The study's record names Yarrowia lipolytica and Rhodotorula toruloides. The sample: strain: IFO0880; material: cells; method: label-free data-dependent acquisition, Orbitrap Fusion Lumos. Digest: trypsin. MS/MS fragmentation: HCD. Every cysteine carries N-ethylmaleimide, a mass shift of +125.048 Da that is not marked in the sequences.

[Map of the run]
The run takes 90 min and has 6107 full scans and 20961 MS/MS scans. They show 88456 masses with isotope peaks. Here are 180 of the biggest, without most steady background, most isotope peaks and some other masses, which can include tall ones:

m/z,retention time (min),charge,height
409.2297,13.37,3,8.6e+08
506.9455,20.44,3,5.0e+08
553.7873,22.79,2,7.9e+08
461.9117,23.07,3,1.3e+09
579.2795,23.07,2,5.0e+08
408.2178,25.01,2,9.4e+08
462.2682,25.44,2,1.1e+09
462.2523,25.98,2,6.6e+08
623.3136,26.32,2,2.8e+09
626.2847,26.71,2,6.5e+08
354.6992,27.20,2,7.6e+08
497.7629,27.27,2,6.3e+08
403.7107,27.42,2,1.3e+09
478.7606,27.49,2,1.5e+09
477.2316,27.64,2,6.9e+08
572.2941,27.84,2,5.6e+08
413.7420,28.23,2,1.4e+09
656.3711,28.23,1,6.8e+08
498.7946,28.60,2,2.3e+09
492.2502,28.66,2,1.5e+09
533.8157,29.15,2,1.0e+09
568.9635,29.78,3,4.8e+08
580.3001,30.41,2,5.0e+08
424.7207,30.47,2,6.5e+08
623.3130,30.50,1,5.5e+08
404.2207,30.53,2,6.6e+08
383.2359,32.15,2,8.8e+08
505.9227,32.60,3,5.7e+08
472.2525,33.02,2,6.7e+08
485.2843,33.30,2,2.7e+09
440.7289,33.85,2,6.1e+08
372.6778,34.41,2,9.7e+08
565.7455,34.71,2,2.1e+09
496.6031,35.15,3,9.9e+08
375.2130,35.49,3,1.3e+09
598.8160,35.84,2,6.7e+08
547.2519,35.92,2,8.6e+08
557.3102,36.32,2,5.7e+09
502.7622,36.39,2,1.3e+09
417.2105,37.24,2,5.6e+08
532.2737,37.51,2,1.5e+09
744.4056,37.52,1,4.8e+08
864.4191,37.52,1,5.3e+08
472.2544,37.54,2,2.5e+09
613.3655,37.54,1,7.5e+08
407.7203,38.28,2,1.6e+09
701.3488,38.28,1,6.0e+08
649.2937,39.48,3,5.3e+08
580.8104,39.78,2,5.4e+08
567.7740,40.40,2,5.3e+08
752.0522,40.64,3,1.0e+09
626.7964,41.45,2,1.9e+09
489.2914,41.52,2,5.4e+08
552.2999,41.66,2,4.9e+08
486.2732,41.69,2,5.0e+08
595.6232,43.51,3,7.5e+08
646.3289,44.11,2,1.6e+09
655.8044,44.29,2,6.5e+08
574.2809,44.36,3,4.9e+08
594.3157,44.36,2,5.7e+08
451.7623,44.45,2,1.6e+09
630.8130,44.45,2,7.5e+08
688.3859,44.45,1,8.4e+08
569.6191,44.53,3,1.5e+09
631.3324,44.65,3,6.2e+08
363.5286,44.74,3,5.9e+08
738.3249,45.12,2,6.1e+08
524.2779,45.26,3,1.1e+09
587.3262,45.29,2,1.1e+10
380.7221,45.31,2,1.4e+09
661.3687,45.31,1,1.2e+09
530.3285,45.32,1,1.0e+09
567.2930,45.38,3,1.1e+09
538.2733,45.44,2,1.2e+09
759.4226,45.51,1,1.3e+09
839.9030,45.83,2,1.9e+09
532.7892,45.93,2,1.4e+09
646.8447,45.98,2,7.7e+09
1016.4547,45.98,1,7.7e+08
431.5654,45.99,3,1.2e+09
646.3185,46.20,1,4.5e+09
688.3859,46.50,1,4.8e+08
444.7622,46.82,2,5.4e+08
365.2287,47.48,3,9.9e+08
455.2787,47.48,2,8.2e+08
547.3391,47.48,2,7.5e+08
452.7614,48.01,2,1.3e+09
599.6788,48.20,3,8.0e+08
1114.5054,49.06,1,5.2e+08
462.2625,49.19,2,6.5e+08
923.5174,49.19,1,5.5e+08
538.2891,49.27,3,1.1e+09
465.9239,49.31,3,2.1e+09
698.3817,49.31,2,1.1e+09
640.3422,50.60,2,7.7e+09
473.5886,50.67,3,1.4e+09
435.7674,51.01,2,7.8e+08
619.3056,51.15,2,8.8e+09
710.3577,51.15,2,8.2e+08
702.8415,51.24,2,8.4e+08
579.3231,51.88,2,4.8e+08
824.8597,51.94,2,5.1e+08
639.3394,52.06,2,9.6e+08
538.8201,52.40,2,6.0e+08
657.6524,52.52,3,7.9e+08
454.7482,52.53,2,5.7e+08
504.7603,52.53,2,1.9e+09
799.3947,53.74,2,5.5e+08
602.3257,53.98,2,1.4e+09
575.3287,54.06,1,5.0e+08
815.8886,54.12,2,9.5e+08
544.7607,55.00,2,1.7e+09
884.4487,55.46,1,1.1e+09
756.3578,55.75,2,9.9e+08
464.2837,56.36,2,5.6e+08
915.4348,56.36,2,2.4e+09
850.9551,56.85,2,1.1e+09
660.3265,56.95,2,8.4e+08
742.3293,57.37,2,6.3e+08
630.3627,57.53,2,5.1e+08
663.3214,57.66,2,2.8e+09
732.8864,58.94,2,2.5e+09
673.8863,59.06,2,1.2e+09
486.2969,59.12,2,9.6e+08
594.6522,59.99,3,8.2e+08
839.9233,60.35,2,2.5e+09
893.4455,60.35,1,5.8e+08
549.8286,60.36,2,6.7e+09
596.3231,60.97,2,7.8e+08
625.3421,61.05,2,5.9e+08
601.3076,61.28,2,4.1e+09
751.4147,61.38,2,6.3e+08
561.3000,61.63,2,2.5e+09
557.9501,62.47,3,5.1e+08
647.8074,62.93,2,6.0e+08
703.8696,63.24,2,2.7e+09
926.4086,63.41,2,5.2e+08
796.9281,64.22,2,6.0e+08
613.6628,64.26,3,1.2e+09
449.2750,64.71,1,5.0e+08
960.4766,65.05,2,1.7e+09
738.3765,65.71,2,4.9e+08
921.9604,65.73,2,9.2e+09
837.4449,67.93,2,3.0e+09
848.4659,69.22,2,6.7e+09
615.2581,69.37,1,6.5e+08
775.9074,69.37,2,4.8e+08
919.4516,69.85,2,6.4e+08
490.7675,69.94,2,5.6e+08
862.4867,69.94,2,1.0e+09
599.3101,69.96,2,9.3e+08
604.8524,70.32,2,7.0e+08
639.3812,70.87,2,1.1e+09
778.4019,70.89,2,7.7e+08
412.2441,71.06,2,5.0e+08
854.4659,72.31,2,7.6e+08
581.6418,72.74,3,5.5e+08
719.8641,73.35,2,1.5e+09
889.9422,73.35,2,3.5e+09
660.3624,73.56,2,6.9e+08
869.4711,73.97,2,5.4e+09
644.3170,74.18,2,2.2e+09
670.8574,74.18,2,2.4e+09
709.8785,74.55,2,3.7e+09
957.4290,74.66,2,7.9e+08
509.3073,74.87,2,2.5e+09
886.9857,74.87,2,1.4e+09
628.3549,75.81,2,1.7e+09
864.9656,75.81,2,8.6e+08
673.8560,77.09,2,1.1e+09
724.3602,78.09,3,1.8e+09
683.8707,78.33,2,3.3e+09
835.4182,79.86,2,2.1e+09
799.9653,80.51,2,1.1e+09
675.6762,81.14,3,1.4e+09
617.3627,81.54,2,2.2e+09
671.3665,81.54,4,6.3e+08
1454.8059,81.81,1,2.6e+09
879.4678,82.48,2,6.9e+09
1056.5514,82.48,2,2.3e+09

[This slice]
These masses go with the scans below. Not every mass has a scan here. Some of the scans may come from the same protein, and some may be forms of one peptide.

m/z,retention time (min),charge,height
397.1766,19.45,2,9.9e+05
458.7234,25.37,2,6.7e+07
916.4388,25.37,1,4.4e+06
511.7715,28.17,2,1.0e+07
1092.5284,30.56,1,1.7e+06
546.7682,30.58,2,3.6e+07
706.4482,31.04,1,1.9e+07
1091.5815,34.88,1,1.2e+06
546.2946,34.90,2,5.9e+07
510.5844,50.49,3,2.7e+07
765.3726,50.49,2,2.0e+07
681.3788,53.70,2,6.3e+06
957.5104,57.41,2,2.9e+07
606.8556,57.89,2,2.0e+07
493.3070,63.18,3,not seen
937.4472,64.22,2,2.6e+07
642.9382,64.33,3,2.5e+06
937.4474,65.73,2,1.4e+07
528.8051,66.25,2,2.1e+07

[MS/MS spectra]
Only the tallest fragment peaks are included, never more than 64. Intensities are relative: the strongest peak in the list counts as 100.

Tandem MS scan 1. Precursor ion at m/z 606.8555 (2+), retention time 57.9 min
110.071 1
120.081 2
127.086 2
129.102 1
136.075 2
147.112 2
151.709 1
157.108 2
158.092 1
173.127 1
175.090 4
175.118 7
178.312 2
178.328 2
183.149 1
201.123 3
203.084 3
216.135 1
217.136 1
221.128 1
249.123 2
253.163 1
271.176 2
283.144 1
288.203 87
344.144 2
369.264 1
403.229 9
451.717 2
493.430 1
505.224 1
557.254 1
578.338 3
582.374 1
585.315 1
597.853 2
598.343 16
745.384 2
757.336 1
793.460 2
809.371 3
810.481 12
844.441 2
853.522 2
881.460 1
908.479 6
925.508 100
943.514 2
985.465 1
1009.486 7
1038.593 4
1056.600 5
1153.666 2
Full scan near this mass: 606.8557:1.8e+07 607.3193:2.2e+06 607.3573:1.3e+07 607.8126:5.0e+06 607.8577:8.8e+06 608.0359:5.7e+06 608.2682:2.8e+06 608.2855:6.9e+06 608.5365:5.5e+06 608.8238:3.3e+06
Annotation: y1-H2O 157.108 | y1-NH3 158.092 | y1 175.118 | b2-NH3 253.163 | y2-NH3 271.176 | y2 288.203 | LDD internal 344.144 | b3 369.264 | y3 403.229 | b5 582.374 | precursor-H2O²⁺ 597.853 | precursor-NH3²⁺ 598.343 | y6 745.384 | b7-NH3 793.460 | b7 810.481 | y7 844.441 | b8-NH3 908.479 | b8 925.508 | y8 943.514 | b9 1038.593 | y9 1056.600
Likeliest peptide: RLVVNLDDLR
ID confidence: confident

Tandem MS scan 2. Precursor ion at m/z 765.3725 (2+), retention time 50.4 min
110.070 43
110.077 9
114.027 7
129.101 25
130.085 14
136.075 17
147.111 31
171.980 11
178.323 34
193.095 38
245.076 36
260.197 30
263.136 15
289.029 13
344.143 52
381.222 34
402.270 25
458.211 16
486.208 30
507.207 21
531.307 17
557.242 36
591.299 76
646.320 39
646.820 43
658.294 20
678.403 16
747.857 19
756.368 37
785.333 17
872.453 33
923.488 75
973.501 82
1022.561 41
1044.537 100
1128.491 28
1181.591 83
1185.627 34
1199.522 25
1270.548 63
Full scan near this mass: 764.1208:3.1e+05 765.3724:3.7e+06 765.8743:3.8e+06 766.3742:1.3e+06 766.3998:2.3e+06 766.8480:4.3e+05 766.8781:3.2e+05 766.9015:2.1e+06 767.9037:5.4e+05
Annotation: imm H 110.070 | y1-H2O 129.101 | y1-NH3 130.085 | imm Y 136.075 | y1 147.111 | a2 193.095 | y2 260.197 | y4 402.270 | a4 458.211 | b4 486.208 | y5 531.307 | b5 557.242 | y10²⁺ 591.299 | y11-H2O²⁺ 646.320 | y11-NH3²⁺ 646.820 | b6 658.294 | precursor-H2O²⁺ 756.368 | y7 872.453 | y8 973.501 | y9 1044.537 | b9 1128.491 | y10 1181.591 | b10 1199.522 | b11 1270.548
Likeliest peptide: GYQHATCLEAALK
ID confidence: confident

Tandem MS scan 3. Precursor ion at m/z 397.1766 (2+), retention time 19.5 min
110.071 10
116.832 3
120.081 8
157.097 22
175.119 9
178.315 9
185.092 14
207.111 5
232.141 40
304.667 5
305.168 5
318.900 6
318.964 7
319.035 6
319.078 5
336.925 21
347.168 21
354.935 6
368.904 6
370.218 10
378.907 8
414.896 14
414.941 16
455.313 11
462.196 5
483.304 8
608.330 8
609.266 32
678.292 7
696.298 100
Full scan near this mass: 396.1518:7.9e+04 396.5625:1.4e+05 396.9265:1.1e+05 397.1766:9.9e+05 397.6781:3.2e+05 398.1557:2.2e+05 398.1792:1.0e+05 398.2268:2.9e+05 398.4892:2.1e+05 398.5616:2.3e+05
Annotation: imm F 120.081 | a2 157.097 | y1 175.119 | b2 185.092 | y2 232.141 | y3 347.168 | y4 462.196 | y5 609.266 | y6-H2O 678.292 | y6 696.298
Likeliest peptide: PSFDDGR
ID confidence: confident

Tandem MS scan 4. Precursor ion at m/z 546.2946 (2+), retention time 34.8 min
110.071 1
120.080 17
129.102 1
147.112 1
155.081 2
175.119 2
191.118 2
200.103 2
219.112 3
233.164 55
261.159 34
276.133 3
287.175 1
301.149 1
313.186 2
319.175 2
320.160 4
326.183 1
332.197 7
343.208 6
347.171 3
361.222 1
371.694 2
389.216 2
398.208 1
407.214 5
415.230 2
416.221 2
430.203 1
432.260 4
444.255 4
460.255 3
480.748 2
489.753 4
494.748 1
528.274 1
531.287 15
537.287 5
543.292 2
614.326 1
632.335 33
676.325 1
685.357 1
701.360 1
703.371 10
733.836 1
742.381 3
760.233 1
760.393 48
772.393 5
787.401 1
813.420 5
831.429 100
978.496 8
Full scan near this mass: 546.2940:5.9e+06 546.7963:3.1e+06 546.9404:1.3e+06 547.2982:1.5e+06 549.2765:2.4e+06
Annotation: imm F 120.080 | y1 175.119 | FA-CO internal 191.118 | AGA internal 200.103 | FA internal 219.112 | a2 233.164 | b2 261.159 | FAG internal 276.133 | AGAT internal 301.149 | y3-NH3 326.183 | b3 332.197 | y3 343.208 | FAGA internal 347.171 | a4 361.222 | y8-H2O²⁺ 371.694 | b4 389.216 | y9-H2O²⁺ 407.214 | y9²⁺ 416.221 | a5 432.260 | y4 444.255 | b5 460.255 | y10-H2O²⁺ 480.748 | y10²⁺ 489.753 | y5 531.287 | precursor-H2O²⁺ 537.287 | b6-H2O 543.292 | y6-H2O 614.326 | y6 632.335 | y7-H2O 685.357 | y7 703.371 | y8-H2O 742.381 | y8 760.393 | y9-H2O 813.420 | y9 831.429 | y10 978.496
Likeliest peptide: LFAGATSTPAR
ID confidence: confident

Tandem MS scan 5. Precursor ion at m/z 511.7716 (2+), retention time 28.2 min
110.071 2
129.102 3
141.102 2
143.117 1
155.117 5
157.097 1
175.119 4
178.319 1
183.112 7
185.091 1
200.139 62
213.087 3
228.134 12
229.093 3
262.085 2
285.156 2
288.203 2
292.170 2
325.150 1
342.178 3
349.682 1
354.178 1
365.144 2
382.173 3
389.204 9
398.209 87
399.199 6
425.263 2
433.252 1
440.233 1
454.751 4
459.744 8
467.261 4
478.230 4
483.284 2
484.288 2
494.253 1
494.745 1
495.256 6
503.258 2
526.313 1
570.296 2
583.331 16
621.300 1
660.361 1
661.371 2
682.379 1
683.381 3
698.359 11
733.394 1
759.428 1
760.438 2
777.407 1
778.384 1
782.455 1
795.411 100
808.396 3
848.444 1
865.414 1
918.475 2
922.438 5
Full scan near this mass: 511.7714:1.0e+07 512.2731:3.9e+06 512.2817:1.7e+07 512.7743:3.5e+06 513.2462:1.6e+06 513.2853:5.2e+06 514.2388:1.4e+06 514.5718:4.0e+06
Annotation: imm H 110.071 | y1 175.119 | PN(deam)-CO internal 185.091 | a2 200.139 | PN(deam) internal 213.087 | b2 228.134 | y2 288.203 | y5²⁺ 292.170 | y6²⁺ 349.682 | y7-H2O²⁺ 389.204 | y7²⁺ 398.209 | y3 425.263 | y8²⁺ 454.751 | precursor-NH3²⁺ 503.258 | y4 526.313 | y5 583.331 | PN(deam)GTHL internal 621.300 | y6 698.359 | y7-H2O 777.407 | y7-NH3 778.384 | y7 795.411
Likeliest peptide: NLPN(deam)GTHLR
ID confidence: confident

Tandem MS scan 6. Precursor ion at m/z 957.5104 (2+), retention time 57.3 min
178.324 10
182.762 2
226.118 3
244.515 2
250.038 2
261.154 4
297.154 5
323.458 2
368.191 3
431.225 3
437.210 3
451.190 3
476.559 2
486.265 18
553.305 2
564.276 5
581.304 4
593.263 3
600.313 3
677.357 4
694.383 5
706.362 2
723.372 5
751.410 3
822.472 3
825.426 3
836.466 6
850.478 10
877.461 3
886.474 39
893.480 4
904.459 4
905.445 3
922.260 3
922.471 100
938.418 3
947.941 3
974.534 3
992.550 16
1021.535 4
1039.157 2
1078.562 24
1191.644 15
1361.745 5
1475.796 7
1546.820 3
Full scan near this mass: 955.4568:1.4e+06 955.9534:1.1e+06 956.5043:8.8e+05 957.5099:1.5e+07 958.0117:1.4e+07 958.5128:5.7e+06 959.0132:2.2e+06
Annotation: PQ internal 226.118 | y3 261.154 | b4 297.154 | b5 368.191 | PGPAN internal 437.210 | y5 486.265 | b8-NH3 593.263 | y6 600.313 | b9 723.372 | y9 825.426 | b10 836.466 | y20²⁺ 886.474 | b11 893.480 | y10-NH3 905.445 | y10 922.471 | b12-H2O 974.534 | b12 992.550 | y11 1021.535 | y12 1078.562 | y13 1191.644 | y15 1361.745 | y16 1475.796 | y17 1546.820
Likeliest peptide: AAPGAANGLLGVPGPANPQGGK
ID confidence: confident

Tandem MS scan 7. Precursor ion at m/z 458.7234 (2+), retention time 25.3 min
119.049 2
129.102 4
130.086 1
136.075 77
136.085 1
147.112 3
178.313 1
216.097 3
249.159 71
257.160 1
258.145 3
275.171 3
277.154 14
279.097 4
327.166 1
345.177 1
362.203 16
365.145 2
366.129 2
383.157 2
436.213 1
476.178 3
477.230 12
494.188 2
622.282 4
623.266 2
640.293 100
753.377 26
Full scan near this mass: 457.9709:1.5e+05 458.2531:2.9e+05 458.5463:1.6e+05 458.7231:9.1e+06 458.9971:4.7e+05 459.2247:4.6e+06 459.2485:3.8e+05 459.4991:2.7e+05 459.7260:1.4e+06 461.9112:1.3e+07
Annotation: y1-H2O 129.102 | y1-NH3 130.086 | imm Y 136.075 | y1 147.112 | SQ internal 216.097 | a2 249.159 | y2-H2O 257.160 | y2-NH3 258.145 | y2 275.171 | b2 277.154 | YD internal 279.097 | y3-NH3 345.177 | y3 362.203 | YDS internal 366.129 | y4 477.230 | YDSQ internal 494.188 | y5-H2O 622.282 | y5-NH3 623.266 | y5 640.293 | y6 753.377
Likeliest peptide: YLYDSQK
ID confidence: confident

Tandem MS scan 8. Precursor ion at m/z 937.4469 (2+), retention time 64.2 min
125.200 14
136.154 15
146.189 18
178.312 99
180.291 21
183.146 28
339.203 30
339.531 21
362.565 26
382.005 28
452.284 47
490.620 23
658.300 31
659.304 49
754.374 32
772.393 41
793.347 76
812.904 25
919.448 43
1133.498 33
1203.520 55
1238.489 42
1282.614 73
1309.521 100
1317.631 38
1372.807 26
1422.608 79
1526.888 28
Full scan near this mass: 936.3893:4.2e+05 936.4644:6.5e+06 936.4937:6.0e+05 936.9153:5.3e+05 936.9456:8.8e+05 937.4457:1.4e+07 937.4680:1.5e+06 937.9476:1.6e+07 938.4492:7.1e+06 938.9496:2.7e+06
Annotation: b4 339.203 | b5 452.284 | y7 793.347 | y11 1238.489 | y12 1309.521 | y13 1422.608
Likeliest peptide: GAPIIIANDTDPSFDDGR
ID confidence: fairly confident

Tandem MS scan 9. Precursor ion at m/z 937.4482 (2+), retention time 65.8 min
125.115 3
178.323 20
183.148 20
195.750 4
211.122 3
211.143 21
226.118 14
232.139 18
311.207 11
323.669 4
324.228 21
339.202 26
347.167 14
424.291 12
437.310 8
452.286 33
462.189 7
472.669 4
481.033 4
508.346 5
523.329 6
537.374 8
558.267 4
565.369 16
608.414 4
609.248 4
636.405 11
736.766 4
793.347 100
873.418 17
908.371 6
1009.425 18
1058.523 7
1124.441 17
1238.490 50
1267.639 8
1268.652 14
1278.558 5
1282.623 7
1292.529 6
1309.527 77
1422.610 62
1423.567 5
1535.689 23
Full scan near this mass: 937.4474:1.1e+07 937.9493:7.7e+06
The same precursor as scan 8, but 2 min later. The peaks in common include scan 8's b4, b5, y7, y11, y12 and y13.
Annotation: PI-CO internal 183.148 | PI internal 211.143 | b3 226.118 | y2 232.139 | a4 311.207 | PII internal 324.228 | b4 339.202 | y3 347.167 | a5 424.291 | PIII internal 437.310 | b5 452.286 | y4 462.189 | PIIIA internal 508.346 | a6 537.374 | b6 565.369 | a7 608.414 | b7 636.405 | y7 793.347 | y16²⁺ 873.418 | y8 908.371 | y9 1009.425 | y10 1124.441 | y11 1238.490 | y12 1309.527 | y13 1422.610 | y14 1535.689
Likeliest peptide: GAPIIIANDTDPSFDDGR
ID confidence: confident

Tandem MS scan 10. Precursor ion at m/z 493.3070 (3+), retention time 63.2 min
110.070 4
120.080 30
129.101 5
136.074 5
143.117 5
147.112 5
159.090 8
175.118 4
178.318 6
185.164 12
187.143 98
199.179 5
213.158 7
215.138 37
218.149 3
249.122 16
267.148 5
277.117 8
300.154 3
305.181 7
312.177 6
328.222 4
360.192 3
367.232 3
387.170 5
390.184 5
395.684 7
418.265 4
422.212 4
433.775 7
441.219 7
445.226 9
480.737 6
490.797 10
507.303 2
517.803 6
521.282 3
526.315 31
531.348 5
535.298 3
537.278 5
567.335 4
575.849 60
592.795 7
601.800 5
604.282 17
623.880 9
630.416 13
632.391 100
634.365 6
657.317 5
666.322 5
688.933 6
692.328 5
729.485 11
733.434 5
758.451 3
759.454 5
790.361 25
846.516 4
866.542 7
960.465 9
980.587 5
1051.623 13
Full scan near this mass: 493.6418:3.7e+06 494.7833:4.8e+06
Annotation: imm H 110.070 | y1-H2O 129.101 | y1 147.112 | IV-CO internal 185.164 | a2 187.143 | IV internal 213.158 | b2 215.138 | y2 218.149 | y3 305.181 | b3 328.222 | y4 418.265 | VANH internal 422.212 | y8²⁺ 433.775 | y9²⁺ 490.797 | y10-NH3²⁺ 517.803 | y10²⁺ 526.315 | y5 531.348 | y11-NH3²⁺ 567.335 | y11²⁺ 575.849 | y12-NH3²⁺ 623.880 | y6 630.416 | y12²⁺ 632.391 | y13²⁺ 688.933 | y7 729.485 | y8 866.542 | y9 980.587 | y10 1051.623
Likeliest peptide: TLIVANHVVLLSAK
ID confidence: confident

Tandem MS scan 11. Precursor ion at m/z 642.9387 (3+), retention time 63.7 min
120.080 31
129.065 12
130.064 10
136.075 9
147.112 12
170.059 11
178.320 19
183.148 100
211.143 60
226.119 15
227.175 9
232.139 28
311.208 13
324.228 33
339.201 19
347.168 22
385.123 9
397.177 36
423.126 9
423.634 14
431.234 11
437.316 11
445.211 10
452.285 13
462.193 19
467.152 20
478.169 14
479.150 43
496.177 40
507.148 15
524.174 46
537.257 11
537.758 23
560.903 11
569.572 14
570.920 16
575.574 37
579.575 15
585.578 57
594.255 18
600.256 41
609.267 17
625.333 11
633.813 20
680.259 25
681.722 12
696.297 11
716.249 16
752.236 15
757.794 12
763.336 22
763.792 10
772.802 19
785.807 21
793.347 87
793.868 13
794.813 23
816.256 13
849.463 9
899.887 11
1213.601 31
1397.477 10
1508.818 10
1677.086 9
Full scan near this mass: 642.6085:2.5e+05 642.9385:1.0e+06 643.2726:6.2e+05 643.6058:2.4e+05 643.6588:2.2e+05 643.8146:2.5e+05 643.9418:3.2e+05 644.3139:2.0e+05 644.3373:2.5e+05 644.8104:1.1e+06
Compared with scan 9, the neutral mass is about 52.91 Da heavier. Shared peaks include scan 9's b3, b4, b5, y2, y3, y4 and y7. Moved by the same mass, divided by the ion's charge: scan 9's y16²⁺ to 899.887.
Annotation: imm F 120.080 | b2 129.065 | b3 226.119 | y2 232.139 | a4 311.208 | PII internal 324.228 | b4 339.201 | y3 347.168 | y7²⁺ 397.177 | b5 452.285 | y4 462.193 | y16³⁺ 600.256 | y5 609.267 | y12²⁺ 681.722 | y6 696.297 | y14-H2O²⁺ 785.807 | y7 793.347 | y14²⁺ 794.813 | y16²⁺ 899.887
Likeliest peptide: GAPIIIANDTDPSFDDGR plus an iron(III) ion in place of three protons (+52.911 Da), site not determined
ID confidence: fairly confident

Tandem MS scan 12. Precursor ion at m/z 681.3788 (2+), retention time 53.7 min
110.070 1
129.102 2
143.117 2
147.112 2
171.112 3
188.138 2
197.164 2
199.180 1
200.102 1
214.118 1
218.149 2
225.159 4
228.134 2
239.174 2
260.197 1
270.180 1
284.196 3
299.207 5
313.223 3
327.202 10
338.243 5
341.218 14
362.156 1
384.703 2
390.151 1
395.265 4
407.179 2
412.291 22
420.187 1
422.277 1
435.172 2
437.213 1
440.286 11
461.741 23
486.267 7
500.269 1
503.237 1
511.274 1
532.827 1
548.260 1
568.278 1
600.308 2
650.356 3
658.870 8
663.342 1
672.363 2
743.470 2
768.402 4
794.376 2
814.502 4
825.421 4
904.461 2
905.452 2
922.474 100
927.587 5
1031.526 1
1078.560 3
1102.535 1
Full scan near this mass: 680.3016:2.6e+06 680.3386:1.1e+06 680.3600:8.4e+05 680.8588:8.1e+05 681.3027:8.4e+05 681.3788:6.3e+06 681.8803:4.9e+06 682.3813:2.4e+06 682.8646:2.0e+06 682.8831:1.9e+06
Against scan 6, the neutral mass is about 552.26 Da lighter. The peaks in common include that scan's y5, y6, y9, y10 and y12. Shifted by that mass: scan 6's b9 to 171.112 (b2 here), b10 to 284.196 (b3 here), b11 to 341.218 (b4 here), b12 to 440.286 (b5 here).
Annotation: y1-H2O 129.102 | a2 143.117 | y1 147.112 | b2 171.112 | LGV internal 270.180 | b3 284.196 | a4 313.223 | b4 341.218 | y8²⁺ 384.703 | a5 412.291 | b5-H2O 422.277 | PGPAN internal 437.213 | b5 440.286 | y10²⁺ 461.741 | y5 486.267 | y11²⁺ 511.274 | y6 600.308 | y8 768.402 | y9 825.421 | y10-NH3 905.452 | y10 922.474 | y12 1078.560
Likeliest peptide: GLLGVPGPANPQGGK
ID confidence: confident

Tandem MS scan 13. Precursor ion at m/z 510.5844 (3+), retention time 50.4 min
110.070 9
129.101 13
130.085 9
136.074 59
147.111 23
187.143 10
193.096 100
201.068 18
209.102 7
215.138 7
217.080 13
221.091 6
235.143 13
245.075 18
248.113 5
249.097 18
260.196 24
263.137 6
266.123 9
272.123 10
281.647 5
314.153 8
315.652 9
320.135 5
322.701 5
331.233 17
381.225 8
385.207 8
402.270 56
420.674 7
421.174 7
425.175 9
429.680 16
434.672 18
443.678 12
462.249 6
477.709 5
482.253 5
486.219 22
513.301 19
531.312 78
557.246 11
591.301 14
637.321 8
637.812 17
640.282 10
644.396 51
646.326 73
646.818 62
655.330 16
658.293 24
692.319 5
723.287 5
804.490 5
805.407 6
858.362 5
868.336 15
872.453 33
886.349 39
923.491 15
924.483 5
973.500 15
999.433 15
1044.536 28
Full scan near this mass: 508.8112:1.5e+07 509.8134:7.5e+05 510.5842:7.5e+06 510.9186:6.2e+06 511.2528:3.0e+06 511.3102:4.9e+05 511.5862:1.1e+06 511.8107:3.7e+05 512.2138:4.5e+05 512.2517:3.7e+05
The same neutral mass as scan 2, in a different charge state and at about the same time. Shared peaks include that scan's y1, y2, y4, y5, y7, y8, y9 and y10²⁺.
Annotation: imm H 110.070 | y1-H2O 129.101 | y1-NH3 130.085 | imm Y 136.074 | y1 147.111 | a2 193.096 | HA internal 209.102 | b2 221.091 | y2 260.196 | QH internal 266.123 | EAA internal 272.123 | y6²⁺ 322.701 | y3 331.233 | LEAA internal 385.207 | y4 402.270 | b7-H2O²⁺ 434.672 | b7²⁺ 443.678 | y5-H2O 513.301 | y5 531.312 | b5 557.246 | y10²⁺ 591.301 | b6-H2O 640.282 | y6 644.396 | y11-H2O²⁺ 646.326 | y11-NH3²⁺ 646.818 | y11²⁺ 655.330 | b6 658.293 | b12²⁺ 692.319 | b7-H2O 868.336 | y7 872.453 | b7 886.349 | y8 973.500 | b8 999.433 | y9 1044.536
Likeliest peptide: GYQHATCLEAALK
ID confidence: confident

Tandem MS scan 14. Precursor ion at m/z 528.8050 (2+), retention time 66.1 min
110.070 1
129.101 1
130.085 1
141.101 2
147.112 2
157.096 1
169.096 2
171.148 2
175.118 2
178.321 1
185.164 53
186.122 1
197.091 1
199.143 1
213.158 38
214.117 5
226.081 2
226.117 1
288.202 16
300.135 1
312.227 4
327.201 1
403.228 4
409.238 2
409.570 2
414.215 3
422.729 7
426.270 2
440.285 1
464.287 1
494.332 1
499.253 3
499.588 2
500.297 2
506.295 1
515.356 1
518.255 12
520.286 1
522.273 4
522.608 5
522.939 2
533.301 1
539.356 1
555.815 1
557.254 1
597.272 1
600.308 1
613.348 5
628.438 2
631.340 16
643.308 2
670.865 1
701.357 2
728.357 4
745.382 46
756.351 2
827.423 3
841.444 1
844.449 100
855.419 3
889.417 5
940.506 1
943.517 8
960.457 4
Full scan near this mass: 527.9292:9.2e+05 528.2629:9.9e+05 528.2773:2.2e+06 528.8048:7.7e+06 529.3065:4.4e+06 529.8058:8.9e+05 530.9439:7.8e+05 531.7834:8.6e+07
Against scan 1, this peptide measures about 156.10 Da lighter. The peaks in common include that scan's y1, y2, y3, y6, y7 and y8. Shifted by that mass: scan 1's b3 to 213.158 (b2 here), b5 to 426.270 (b4 here).
Annotation: VV-CO internal 171.148 | y1 175.118 | a2 185.164 | VN-CO internal 186.122 | VV internal 199.143 | b2 213.158 | VN internal 214.117 | y2 288.202 | b3 312.227 | VNL internal 327.201 | y3 403.228 | y7-NH3²⁺ 414.215 | y7²⁺ 422.729 | b4 426.270 | y4 518.255 | precursor-NH3²⁺ 520.286 | b5 539.356 | y5 631.340 | y6-NH3 728.357 | y6 745.382 | y7-NH3 827.423 | y7 844.449 | y8 943.517
Likeliest peptide: LVVNLDDLR
ID confidence: confident

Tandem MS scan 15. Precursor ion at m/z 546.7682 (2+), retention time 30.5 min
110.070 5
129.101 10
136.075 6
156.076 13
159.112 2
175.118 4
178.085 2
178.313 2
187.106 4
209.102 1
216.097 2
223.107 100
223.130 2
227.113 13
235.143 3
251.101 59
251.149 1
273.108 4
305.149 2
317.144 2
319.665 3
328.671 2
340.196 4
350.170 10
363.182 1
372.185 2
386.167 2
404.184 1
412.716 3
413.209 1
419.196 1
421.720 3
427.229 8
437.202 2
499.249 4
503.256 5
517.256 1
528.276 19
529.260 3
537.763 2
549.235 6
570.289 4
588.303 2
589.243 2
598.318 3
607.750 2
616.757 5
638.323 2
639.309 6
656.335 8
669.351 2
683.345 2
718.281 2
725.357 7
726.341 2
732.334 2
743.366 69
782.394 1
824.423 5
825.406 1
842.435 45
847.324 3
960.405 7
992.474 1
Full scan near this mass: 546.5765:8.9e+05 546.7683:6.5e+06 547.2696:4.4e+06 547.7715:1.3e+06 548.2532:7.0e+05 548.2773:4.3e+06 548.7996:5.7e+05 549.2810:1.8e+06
Annotation: imm H 110.070 | imm Y 136.075 | y1 156.076 | VS-CO internal 159.112 | VS internal 187.106 | y2-H2O 209.102 | SQ internal 216.097 | a2 223.107 | y2 227.113 | b2 251.101 | SQT internal 317.144 | y6-H2O²⁺ 319.665 | y6²⁺ 328.671 | y3 340.196 | b3 350.170 | y7-H2O²⁺ 363.182 | y7²⁺ 372.185 | y8-H2O²⁺ 412.716 | y8-NH3²⁺ 413.209 | b4-H2O 419.196 | y8²⁺ 421.720 | y4 427.229 | b4 437.202 | y9²⁺ 503.256 | y5 528.276 | precursor-H2O²⁺ 537.763 | y6-H2O 638.323 | y6-NH3 639.309 | y6 656.335 | y7-H2O 725.357 | y7-NH3 726.341 | y7 743.366 | y8-H2O 824.423 | y8-NH3 825.406 | y8 842.435
Likeliest peptide: SYVSQTSIAH
ID confidence: confident

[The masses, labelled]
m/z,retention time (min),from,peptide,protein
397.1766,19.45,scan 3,PSFDDGR,D-fructose-6-phosphate amidotransferase (A0A511KC35)
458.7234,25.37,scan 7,YLYDSQK,D-fructose-6-phosphate amidotransferase (A0A511KC35)
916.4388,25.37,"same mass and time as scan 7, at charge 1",YLYDSQK,D-fructose-6-phosphate amidotransferase (A0A511KC35)
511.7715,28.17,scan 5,NLPN(deam)GTHLR,D-fructose-6-phosphate amidotransferase (A0A511KC35)
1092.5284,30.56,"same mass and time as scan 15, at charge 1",SYVSQTSIAH,D-fructose-6-phosphate amidotransferase (A0A511KC35)
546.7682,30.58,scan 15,SYVSQTSIAH,D-fructose-6-phosphate amidotransferase (A0A511KC35)
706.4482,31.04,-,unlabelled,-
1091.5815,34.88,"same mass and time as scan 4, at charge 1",LFAGATSTPAR,Nucleoporin nup189 (A0A0K3CTW7)
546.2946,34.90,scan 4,LFAGATSTPAR,Nucleoporin nup189 (A0A0K3CTW7)
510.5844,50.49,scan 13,GYQHATCLEAALK,D-fructose-6-phosphate amidotransferase (A0A511KC35)
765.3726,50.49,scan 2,GYQHATCLEAALK,D-fructose-6-phosphate amidotransferase (A0A511KC35)
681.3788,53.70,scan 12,GLLGVPGPANPQGGK,D-fructose-6-phosphate amidotransferase (A0A511KC35)
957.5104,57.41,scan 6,AAPGAANGLLGVPGPANPQGGK,a variant or close relative of D-fructose-6-phosphate amidotransferase (A0A511KC35)
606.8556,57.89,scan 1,RLVVNLDDLR,D-fructose-6-phosphate amidotransferase (A0A511KC35)
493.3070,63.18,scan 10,TLIVANHVVLLSAK,a variant or close relative of D-fructose-6-phosphate amidotransferase (A0A511KC35)
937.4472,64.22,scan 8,GAPIIIANDTDPSFDDGR,D-fructose-6-phosphate amidotransferase (A0A511KC35)
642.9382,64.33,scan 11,GAPIIIANDTDPSFDDGR with an iron(III) ion in place of three protons (+52.911 Da); the site is not settled,D-fructose-6-phosphate amidotransferase (A0A511KC35)
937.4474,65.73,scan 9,GAPIIIANDTDPSFDDGR,D-fructose-6-phosphate amidotransferase (A0A511KC35)
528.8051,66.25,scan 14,LVVNLDDLR,D-fructose-6-phosphate amidotransferase (A0A511KC35)

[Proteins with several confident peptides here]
- Scans 1, 2, 3, 5, 6, 7, 8, 9, 10, 11, 12, 13, 14 and 15: 11 peptides of D-fructose-6-phosphate amidotransferase (Rt10032_c03g1513, A0A511KC35) or of its close relatives.